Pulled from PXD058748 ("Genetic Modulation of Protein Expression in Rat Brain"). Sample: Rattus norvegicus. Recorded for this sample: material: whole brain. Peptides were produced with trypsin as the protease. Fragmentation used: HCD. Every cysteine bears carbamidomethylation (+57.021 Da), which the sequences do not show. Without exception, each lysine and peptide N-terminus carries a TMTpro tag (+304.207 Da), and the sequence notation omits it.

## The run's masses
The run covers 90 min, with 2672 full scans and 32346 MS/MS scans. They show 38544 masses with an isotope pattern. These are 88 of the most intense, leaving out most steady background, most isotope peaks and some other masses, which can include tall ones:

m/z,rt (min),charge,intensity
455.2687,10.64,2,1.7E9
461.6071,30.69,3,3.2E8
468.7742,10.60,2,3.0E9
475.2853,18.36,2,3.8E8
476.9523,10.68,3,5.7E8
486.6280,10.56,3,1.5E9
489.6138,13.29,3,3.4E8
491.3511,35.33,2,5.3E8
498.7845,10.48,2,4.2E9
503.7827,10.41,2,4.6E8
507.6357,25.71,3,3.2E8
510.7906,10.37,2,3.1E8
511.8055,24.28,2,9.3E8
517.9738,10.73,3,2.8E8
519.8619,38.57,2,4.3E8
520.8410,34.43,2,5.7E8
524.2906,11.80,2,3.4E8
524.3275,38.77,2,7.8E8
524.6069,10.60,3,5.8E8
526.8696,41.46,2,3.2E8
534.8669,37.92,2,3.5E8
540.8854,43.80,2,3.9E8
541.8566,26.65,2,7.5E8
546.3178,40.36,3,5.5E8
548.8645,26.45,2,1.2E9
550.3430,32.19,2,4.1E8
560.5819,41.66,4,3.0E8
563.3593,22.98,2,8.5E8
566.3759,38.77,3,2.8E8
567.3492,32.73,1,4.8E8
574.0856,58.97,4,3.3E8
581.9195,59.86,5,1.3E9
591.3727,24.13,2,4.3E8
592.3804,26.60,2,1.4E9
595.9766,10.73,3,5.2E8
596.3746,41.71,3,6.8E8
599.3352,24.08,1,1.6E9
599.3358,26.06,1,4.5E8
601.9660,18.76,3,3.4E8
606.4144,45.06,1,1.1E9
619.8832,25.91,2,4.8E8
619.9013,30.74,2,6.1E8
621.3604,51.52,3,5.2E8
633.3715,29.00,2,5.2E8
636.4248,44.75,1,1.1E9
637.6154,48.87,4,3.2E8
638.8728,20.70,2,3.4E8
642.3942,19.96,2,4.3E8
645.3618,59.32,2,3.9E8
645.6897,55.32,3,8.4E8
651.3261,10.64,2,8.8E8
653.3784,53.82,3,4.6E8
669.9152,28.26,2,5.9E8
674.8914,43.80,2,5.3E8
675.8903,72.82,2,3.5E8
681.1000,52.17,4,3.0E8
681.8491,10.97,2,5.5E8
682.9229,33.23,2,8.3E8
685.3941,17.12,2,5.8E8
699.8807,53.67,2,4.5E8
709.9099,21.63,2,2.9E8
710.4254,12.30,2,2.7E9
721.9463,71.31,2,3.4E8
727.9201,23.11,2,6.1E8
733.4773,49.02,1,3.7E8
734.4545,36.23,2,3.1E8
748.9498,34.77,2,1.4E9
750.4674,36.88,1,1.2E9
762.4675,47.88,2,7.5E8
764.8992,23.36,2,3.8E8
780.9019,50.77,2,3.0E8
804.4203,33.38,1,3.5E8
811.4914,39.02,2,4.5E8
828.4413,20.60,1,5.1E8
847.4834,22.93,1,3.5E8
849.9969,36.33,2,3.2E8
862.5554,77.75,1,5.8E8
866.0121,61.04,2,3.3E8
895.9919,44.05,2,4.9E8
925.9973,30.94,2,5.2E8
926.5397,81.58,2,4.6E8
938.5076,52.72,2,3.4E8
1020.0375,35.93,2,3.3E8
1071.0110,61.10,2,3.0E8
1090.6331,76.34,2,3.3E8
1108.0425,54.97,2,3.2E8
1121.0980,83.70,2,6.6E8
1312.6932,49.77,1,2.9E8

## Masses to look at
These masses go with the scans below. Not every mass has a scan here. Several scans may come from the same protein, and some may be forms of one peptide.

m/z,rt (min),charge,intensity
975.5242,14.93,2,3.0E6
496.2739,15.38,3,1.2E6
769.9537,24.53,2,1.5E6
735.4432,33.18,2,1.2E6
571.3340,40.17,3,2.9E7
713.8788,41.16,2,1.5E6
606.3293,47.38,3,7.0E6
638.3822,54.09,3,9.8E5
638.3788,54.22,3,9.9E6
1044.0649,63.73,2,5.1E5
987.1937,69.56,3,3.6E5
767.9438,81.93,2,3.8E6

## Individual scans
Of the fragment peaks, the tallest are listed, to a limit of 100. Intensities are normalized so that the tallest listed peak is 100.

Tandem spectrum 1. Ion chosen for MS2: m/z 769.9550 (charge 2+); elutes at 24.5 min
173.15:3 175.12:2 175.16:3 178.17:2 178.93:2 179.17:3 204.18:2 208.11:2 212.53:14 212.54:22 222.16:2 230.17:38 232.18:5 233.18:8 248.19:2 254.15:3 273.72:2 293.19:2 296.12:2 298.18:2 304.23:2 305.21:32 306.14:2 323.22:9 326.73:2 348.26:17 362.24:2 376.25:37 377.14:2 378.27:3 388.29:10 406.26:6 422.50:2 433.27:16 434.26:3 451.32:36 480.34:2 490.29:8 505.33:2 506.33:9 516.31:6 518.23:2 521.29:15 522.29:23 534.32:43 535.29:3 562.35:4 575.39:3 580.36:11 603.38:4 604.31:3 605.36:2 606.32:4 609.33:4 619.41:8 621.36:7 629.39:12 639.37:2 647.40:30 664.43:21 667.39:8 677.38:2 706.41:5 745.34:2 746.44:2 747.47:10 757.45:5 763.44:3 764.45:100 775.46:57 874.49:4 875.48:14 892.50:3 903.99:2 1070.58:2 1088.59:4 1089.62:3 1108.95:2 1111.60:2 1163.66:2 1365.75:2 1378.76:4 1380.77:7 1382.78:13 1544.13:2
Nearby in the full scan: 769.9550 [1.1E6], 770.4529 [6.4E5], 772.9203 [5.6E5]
Peak labels:
451.32	y1
580.36	y2
667.39	y3
764.45	y4
892.50	y5
1163.66	y8
376.25	b1
433.27	b2
534.32	b3
647.40	b4
775.46	b5
1088.59	b8
562.35	y2-H2O
746.44	y4-H2O
874.49	y5-H2O
875.48	y5-NH3
1089.62	y7-NH3
516.31	b3-H2O
629.39	b4-H2O
757.45	b5-H2O
1070.58	b8-H2O
348.26	a1
506.33	a3
619.41	a4
747.47	a5
305.21	intact tag
Peptide matches:
- AGTLQPSEK, 99%
Source protein: Cyclin-dependent kinase-like 5 (Cdkl5, A0ABK0LP10)

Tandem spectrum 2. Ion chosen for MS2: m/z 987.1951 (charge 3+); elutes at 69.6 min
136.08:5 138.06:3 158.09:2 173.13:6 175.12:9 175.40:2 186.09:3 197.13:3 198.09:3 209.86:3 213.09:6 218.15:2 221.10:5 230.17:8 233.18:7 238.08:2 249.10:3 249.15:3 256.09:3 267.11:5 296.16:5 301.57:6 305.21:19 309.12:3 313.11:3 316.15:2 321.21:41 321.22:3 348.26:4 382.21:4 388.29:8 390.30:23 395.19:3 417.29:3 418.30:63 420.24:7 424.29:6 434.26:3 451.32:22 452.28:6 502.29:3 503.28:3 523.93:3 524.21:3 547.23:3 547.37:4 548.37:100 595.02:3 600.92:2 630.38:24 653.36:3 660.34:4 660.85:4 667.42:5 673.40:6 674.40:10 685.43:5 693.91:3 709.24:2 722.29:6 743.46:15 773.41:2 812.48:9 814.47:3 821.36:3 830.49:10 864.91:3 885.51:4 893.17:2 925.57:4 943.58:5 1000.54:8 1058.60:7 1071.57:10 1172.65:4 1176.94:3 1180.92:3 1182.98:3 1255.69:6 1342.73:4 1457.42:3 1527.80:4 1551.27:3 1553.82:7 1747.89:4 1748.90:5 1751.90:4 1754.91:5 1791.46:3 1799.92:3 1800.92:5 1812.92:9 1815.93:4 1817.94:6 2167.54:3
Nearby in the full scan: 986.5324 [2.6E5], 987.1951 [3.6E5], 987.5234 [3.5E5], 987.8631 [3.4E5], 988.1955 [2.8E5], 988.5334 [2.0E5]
Peak labels:
451.32	y1
548.37	y2
685.43	y3
814.47	y4
1000.54	y6
1071.57	y7
1255.69	y9
1342.73	y10
1527.80	y12
418.30	b1
630.38	b3
743.46	b4
830.49	b5
943.58	b6
1058.60	b7
1172.65	b8
667.42	y3-H2O
812.48	b5-H2O
925.57	b6-H2O
390.30	a1
158.09	internal GQ-CO
186.09	internal GQ
213.09	internal PD
249.10	internal EH-H2O
267.11	internal EH
316.15	internal DLS
305.21	intact tag
Peptide matches:
- LPDLSLDNM[Oxidation]IGQSAIAGEEHPK, 99%
Source protein: WD repeat domain 11 (Wdr11, A0A8I6ACB1)

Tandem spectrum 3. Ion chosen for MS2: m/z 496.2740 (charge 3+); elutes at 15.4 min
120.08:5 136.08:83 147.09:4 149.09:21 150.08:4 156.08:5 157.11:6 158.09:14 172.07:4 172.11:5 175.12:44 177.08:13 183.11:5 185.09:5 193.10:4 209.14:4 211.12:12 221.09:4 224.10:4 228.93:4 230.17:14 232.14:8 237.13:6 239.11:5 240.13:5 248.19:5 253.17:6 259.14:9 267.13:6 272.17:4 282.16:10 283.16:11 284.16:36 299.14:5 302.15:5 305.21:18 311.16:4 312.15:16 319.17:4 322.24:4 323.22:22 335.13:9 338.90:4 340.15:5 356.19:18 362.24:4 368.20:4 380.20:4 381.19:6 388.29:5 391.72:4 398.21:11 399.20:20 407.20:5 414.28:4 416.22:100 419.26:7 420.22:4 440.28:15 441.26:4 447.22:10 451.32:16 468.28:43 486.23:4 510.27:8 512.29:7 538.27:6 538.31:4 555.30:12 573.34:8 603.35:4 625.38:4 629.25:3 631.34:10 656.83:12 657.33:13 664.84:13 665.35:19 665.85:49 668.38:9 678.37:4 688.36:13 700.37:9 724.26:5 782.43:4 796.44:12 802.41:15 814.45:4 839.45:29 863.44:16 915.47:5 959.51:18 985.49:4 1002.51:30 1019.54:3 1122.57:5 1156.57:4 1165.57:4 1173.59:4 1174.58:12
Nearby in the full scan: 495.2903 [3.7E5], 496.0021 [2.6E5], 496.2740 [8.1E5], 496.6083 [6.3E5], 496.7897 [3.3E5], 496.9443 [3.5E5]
Peak labels:
175.12	y1
232.14	y2
319.17	y3
416.22	y4
1019.54	y9
510.27	y9++
468.28	b1
631.34	b2
688.36	b3
802.41	b4
157.11	y1-H2O
158.09	y1-NH3
302.15	y3-NH3
398.21	y4-H2O
399.20	y4-NH3
555.30	y5-NH3
668.38	y6-NH3
782.43	y7-NH3
391.72	y7-NH3++
839.45	y8-NH3
420.22	y8-NH3++
1002.51	y9-NH3
440.28	a1
603.35	a2
172.07	internal GN
185.09	internal PS
193.10	internal YG-CO
221.09	internal YG
335.13	internal YGN
441.26	internal GNIR
136.08	immonium Y
305.21	intact tag
Peptide matches:
- YYGNIRPSGR, 99%
Source protein: Inositol 1,4,5-trisphosphate-gated calcium channel ITPR1 (Itpr1, P29994)

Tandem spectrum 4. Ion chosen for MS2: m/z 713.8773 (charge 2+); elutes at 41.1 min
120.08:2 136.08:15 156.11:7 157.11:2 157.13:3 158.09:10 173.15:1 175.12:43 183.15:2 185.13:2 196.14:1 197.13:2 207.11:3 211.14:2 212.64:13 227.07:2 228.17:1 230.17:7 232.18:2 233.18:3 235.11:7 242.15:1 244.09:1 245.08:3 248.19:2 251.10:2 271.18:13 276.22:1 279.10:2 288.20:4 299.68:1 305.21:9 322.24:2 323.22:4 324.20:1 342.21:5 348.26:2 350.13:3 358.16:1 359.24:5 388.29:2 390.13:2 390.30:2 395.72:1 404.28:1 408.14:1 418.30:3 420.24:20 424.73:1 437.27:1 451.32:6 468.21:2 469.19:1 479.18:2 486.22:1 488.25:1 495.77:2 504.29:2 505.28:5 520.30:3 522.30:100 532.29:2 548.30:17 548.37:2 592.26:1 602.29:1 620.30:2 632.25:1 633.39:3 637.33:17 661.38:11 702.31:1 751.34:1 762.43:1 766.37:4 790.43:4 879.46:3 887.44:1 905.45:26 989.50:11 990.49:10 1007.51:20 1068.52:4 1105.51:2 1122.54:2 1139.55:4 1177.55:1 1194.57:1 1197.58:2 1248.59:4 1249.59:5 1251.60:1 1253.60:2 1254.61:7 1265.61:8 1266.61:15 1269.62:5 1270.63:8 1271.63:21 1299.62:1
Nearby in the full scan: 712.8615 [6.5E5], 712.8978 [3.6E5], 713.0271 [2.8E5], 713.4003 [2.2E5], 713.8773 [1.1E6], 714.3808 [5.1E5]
Peak labels:
175.12	y1
288.20	y2
359.24	y3
522.30	y4
637.33	y5
766.37	y6
879.46	y7
1007.51	y8
420.24	b1
548.30	b2
661.38	b3
790.43	b4
905.45	b5
1068.52	b6
1139.55	b7
157.11	y1-H2O
158.09	y1-NH3
271.18	y2-NH3
342.21	y3-NH3
504.29	y4-H2O
505.28	y4-NH3
620.30	y5-NH3
989.50	y8-H2O
990.49	y8-NH3
887.44	b5-H2O
520.30	a2
633.39	a3
762.43	a4
157.13	internal AL-CO
185.13	internal AL
207.11	internal YA-CO
227.07	internal ED-H2O
235.11	internal YA
242.15	internal QI
245.08	internal ED
251.10	internal DY-CO
279.10	internal DY
350.13	internal DYA
358.16	internal IED
390.13	internal EDY-H2O
408.14	internal EDY
479.18	internal EDYA
486.22	internal QIED
136.08	immonium Y
305.21	intact tag
Peptide matches:
- DQIEDYALR, 99%
Source protein: Methionine synthase (Mtr, Q9Z2Q4)

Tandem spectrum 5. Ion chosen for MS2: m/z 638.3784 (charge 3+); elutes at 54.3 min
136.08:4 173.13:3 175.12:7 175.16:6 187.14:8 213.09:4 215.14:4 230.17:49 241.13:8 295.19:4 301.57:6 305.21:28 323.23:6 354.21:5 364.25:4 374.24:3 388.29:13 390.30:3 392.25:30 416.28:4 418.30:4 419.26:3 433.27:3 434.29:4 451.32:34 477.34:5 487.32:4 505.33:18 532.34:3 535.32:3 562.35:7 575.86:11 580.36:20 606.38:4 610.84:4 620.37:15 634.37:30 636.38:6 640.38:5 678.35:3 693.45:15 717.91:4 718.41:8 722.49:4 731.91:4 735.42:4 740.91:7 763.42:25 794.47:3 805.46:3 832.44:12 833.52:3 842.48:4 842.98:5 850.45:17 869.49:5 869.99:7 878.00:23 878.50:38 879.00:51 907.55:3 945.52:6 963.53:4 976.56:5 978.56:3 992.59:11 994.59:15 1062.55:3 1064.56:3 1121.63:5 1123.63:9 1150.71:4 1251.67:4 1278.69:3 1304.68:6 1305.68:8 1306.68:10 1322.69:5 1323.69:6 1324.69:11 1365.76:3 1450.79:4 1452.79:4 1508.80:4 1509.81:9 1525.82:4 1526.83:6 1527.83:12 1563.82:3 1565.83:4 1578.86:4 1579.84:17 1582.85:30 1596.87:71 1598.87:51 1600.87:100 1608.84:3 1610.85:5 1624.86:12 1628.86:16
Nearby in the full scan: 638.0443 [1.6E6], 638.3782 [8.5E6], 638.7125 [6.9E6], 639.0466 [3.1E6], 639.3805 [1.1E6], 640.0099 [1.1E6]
Peak labels:
451.32	y1
580.36	y2
693.45	y3
532.34	y6++
1150.71	y7
575.86	y7++
640.38	y8++
392.25	b1
505.33	b2
634.37	b3
763.42	b4
850.45	b5
963.53	b6
610.84	b8++
731.91	b10++
434.29	y1-NH3
562.35	y2-H2O
487.32	b2-H2O
832.44	b5-H2O
945.52	b6-H2O
364.25	a1
477.34	a2
606.38	a3
735.42	a4
305.21	intact tag
Peptide matches:
- SLEESITRLEK, 99%
Source protein: Paralemmin-1 (Palm, Q920Q0)

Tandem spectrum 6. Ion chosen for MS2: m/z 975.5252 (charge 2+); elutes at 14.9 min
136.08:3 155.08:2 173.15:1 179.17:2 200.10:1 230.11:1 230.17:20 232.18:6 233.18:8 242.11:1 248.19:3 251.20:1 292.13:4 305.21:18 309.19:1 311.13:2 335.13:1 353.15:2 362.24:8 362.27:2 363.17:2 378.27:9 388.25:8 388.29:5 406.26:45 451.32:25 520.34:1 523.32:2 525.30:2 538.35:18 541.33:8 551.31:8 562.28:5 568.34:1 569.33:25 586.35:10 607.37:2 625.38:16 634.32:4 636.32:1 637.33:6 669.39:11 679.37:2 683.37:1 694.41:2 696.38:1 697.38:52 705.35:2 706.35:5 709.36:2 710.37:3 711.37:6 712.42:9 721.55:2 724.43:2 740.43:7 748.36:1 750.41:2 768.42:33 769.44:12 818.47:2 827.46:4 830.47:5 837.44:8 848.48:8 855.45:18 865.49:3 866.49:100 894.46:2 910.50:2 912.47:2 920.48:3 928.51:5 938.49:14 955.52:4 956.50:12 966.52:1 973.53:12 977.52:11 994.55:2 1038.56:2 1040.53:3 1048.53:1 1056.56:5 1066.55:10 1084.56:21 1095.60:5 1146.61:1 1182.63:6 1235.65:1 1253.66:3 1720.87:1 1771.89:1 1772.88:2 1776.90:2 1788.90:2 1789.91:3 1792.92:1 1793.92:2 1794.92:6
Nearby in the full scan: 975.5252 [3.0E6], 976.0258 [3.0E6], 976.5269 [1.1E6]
Peak labels:
451.32	y1
538.35	y2
625.38	y3
712.42	y4
769.44	y5
866.49	y6
994.55	y7
1095.60	y8
1182.63	y9
1253.66	y10
406.26	b1
569.33	b2
697.38	b3
768.42	b4
855.45	b5
956.50	b6
1084.56	b7
520.34	y2-H2O
607.37	y3-H2O
694.41	y4-H2O
848.48	y6-H2O
977.52	y7-NH3
1235.65	y10-H2O
551.31	b2-H2O
679.37	b3-H2O
750.41	b4-H2O
837.44	b5-H2O
938.49	b6-H2O
1066.55	b7-H2O
378.27	a1
541.33	a2
669.39	a3
740.43	a4
827.46	a5
928.51	a6
1056.56	a7
966.52	precursor-H2O++
155.08	internal PG
200.10	internal QA
230.11	internal TQ
242.11	internal PGS
292.13	internal YQ
363.17	internal YQA
136.08	immonium Y
305.21	intact tag
Peptide matches:
- TYQASTQPGSSSK, 99%
Source protein: Cyclin-dependent kinase-like 5 (Cdkl5, A0ABK0LP10)

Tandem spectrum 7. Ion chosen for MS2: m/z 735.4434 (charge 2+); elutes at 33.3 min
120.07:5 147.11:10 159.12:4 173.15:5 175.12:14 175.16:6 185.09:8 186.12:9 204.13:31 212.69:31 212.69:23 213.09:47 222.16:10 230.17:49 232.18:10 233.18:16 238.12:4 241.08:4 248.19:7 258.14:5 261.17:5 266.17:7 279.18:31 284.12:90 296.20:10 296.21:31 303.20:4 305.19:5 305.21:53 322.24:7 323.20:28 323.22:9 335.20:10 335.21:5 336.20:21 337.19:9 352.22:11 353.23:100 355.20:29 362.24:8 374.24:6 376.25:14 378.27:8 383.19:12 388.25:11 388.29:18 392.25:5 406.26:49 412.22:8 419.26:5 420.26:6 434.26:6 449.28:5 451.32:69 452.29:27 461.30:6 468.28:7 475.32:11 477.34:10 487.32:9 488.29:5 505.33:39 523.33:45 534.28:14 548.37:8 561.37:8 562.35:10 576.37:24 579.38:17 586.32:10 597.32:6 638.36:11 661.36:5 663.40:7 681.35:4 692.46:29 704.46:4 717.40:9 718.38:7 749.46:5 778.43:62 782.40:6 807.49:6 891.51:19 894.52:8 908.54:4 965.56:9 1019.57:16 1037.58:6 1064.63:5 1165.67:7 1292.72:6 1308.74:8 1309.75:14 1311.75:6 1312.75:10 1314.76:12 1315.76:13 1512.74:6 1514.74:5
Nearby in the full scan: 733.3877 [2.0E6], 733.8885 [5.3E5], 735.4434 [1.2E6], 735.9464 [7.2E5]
Peak labels:
451.32	y1
579.38	y2
692.46	y3
807.49	y4
894.52	y5
965.56	y6
1064.63	y7
406.26	b1
505.33	b2
576.37	b3
663.40	b4
778.43	b5
891.51	b6
1019.57	b7
561.37	y2-H2O
562.35	y2-NH3
487.32	b2-H2O
378.27	a1
477.34	a2
548.37	a3
258.14	internal VAS
305.21	intact tag
Peptide matches:
- TVASDLQK, 99%
Source protein: SH3 domain-binding protein 5 (Sh3bp5l, A0A8I6B595)

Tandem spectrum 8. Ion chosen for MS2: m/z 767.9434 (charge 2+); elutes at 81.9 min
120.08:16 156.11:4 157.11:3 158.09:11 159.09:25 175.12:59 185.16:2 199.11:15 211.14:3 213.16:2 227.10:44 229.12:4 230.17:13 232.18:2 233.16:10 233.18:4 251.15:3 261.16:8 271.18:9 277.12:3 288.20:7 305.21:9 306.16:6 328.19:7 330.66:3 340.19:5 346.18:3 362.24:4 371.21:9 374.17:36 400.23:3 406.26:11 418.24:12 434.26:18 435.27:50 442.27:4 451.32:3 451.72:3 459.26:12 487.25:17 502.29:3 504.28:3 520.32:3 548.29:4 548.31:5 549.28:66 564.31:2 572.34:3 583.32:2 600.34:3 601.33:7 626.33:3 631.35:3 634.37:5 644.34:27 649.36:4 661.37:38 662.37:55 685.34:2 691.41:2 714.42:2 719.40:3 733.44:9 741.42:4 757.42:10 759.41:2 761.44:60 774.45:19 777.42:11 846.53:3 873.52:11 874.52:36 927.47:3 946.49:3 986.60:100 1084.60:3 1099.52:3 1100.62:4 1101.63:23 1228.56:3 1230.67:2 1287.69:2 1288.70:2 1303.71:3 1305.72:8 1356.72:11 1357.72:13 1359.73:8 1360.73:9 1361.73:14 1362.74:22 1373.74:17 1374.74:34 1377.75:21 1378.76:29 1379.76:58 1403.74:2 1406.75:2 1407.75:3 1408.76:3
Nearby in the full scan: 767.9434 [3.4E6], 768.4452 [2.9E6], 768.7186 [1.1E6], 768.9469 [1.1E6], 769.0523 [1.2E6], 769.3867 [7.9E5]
Peak labels:
175.12	y1
288.20	y2
435.27	y3
564.31	y4
661.37	y5
774.45	y6
873.52	y7
986.60	y8
1101.63	y9
434.26	b1
549.28	b2
662.37	b3
761.44	b4
874.52	b5
1100.62	b7
157.11	y1-H2O
158.09	y1-NH3
271.18	y2-NH3
418.24	y3-NH3
644.34	y5-NH3
757.42	y6-NH3
1084.60	y9-NH3
406.26	a1
634.37	a3
733.44	a4
846.53	a5
185.16	internal LV-CO
199.11	internal PE-CO
211.14	internal LP
213.16	internal LV
227.10	internal PE
229.12	internal DL
233.16	internal FL-CO
261.16	internal FL
277.12	internal EF
328.19	internal DLV
340.19	internal LPE
374.17	internal PEF
487.25	internal LPEF
120.08	immonium F
305.21	intact tag
Peptide matches:
- EDLVLPEFLR, 99%
Source protein: Regulator of G-protein signaling 12 (Rgs12, O08774)
Apparently also in the isolation window: GWTQWIEGDELHLEMR (3+, m/z 768.72): y2 306.16, y4 548.29, b2 548.31, b3 649.36, y5 685.34, b4 777.42, y7 927.47, y9 1099.52, y10 1228.56

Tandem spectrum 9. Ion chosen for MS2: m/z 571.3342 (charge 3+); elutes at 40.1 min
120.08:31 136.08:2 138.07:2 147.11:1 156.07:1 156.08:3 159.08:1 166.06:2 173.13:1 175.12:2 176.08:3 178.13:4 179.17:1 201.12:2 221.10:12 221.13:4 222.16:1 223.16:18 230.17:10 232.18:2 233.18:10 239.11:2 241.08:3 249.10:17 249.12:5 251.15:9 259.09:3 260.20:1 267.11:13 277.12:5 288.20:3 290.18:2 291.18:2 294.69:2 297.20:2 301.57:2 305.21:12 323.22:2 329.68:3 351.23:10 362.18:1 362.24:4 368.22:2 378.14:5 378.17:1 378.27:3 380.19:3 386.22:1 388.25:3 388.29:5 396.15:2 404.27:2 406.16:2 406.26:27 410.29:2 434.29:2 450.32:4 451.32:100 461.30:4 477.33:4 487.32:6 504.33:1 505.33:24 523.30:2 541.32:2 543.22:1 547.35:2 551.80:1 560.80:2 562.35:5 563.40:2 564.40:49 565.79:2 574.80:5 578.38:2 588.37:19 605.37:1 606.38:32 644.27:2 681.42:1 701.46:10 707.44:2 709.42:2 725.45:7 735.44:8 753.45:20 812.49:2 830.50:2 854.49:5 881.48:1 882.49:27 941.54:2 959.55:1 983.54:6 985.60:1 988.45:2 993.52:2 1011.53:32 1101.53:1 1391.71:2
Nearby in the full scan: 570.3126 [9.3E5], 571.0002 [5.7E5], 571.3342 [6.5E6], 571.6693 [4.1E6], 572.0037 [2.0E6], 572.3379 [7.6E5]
Peak labels:
451.32	y1
564.40	y2
701.46	y3
351.23	y3++
830.50	y4
959.55	y5
406.26	b1
505.33	b2
606.38	b3
753.45	b4
882.49	b5
1011.53	b6
574.80	b7++
434.29	y1-NH3
812.49	y4-H2O
941.54	y5-H2O
487.32	b2-H2O
588.37	b3-H2O
735.44	b4-H2O
993.52	b6-H2O
565.79	b7-H2O++
378.27	a1
477.33	a2
578.38	a3
725.45	a4
854.49	a5
983.54	a6
173.13	internal VT-CO
201.12	internal VT
221.13	internal TF-CO
223.16	internal HI-CO
239.11	internal EH-CO
241.08	internal EE-H2O
249.10	internal EH-H2O
249.12	internal TF
251.15	internal HI
259.09	internal EE
267.11	internal EH
277.12	internal FE
362.18	internal EHI-H2O
378.14	internal EEH-H2O
378.17	internal TFE
380.19	internal EHI
396.15	internal EEH
406.16	internal FEE
543.22	internal FEEH
120.08	immonium F
305.21	intact tag
Peptide matches:
- TVTFEEHIK, 99%
Source protein: Inositol 1,4,5-trisphosphate-gated calcium channel ITPR1 (Itpr1, P29994)

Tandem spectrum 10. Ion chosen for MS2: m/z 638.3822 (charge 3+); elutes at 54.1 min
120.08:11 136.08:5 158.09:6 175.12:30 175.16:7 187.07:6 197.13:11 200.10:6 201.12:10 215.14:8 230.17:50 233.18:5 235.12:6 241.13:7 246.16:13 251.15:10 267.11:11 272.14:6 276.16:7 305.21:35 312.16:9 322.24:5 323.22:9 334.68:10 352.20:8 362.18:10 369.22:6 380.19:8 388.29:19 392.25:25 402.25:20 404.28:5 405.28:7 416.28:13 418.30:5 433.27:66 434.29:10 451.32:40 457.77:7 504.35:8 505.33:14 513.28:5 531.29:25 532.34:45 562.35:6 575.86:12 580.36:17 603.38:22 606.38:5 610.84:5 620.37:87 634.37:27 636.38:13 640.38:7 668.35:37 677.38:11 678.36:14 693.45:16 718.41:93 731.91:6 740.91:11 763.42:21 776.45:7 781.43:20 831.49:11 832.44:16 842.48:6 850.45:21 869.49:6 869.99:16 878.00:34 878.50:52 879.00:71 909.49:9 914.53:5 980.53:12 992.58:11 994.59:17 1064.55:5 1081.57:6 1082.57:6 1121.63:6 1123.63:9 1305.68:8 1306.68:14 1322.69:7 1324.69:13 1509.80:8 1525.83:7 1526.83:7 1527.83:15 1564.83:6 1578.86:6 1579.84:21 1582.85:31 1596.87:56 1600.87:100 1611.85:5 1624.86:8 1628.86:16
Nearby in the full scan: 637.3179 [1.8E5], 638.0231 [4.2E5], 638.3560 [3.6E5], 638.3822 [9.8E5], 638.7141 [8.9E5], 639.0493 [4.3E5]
Same precursor as scan 5 and at about the same time. The peaks in common include that scan's b8++, b10++, y1, y2, y3, y6++, y7++ and y8++.
Peak labels:
451.32	y1
580.36	y2
693.45	y3
532.34	y6++
575.86	y7++
640.38	y8++
392.25	b1
505.33	b2
634.37	b3
763.42	b4
850.45	b5
610.84	b8++
731.91	b10++
434.29	y1-NH3
562.35	y2-H2O
832.44	b5-H2O
606.38	a3
305.21	intact tag
Peptide matches:
- SLEESITRLEK, 90%
Source protein: Paralemmin-1 (Palm, Q920Q0)

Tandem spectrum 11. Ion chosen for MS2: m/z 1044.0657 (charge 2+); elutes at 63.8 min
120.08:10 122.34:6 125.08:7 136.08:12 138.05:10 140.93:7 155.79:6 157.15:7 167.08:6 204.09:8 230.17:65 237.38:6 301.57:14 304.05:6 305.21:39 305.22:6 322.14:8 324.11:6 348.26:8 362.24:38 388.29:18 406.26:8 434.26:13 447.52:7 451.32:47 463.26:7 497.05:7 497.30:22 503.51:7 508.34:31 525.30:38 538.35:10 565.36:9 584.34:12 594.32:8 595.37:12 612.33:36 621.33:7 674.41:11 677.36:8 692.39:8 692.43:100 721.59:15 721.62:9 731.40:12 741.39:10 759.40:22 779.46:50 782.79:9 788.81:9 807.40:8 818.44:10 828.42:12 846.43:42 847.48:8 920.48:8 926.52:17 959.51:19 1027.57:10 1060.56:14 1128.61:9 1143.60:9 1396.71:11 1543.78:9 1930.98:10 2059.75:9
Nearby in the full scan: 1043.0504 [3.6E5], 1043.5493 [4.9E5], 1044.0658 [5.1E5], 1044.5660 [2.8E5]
Peak labels:
451.32	y1
508.34	y2
595.37	y3
692.43	y4
779.46	y5
926.52	y6
1027.57	y7
1128.61	y8
362.24	b1
525.30	b2
612.33	b3
759.40	b4
846.43	b5
959.51	b6
1060.56	b7
674.41	y4-H2O
594.32	b3-H2O
741.39	b4-H2O
828.42	b5-H2O
1143.60	b8-H2O
497.30	a2
584.34	a3
731.40	a4
818.44	a5
322.14	internal SFS
120.08	immonium F
136.08	immonium Y
305.21	intact tag
Peptide matches:
- GYSFSLTTFSPSGK, 99%
Source protein: Proteasome subunit alpha type-2 (Psma2, P17220)

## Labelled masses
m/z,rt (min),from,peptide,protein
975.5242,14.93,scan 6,TYQASTQPGSSSK,Cdkl5
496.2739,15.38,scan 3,YYGNIRPSGR,Itpr1
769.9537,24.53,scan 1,AGTLQPSEK,Cdkl5
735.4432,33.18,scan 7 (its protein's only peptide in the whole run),TVASDLQK,Sh3bp5l (rests on one peptide)
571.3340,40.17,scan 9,TVTFEEHIK,Itpr1
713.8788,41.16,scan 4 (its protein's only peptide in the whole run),DQIEDYALR,Mtr (rests on one peptide)
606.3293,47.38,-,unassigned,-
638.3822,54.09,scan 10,SLEESITRLEK,Palm
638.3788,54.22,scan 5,SLEESITRLEK,Palm
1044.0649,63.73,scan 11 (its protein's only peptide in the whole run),GYSFSLTTFSPSGK,Psma2 (rests on one peptide)
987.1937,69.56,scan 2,LPDLSLDNM[Oxidation]IGQSAIAGEEHPK,Wdr11
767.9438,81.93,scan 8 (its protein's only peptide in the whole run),EDLVLPEFLR,Rgs12 (rests on one peptide)

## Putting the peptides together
- Scans 1 and 6: 2 peptides of Cyclin-dependent kinase-like 5 (Cdkl5, A0ABK0LP10). These scans cover residues 383-395 and 455-463 of its 1001 residues.
- Scans 3 and 9: 2 peptides of Inositol 1,4,5-trisphosphate-gated calcium channel ITPR1 (Itpr1, P29994). These scans cover residues 1744-1753 and 2625-2633 of its 2750 residues.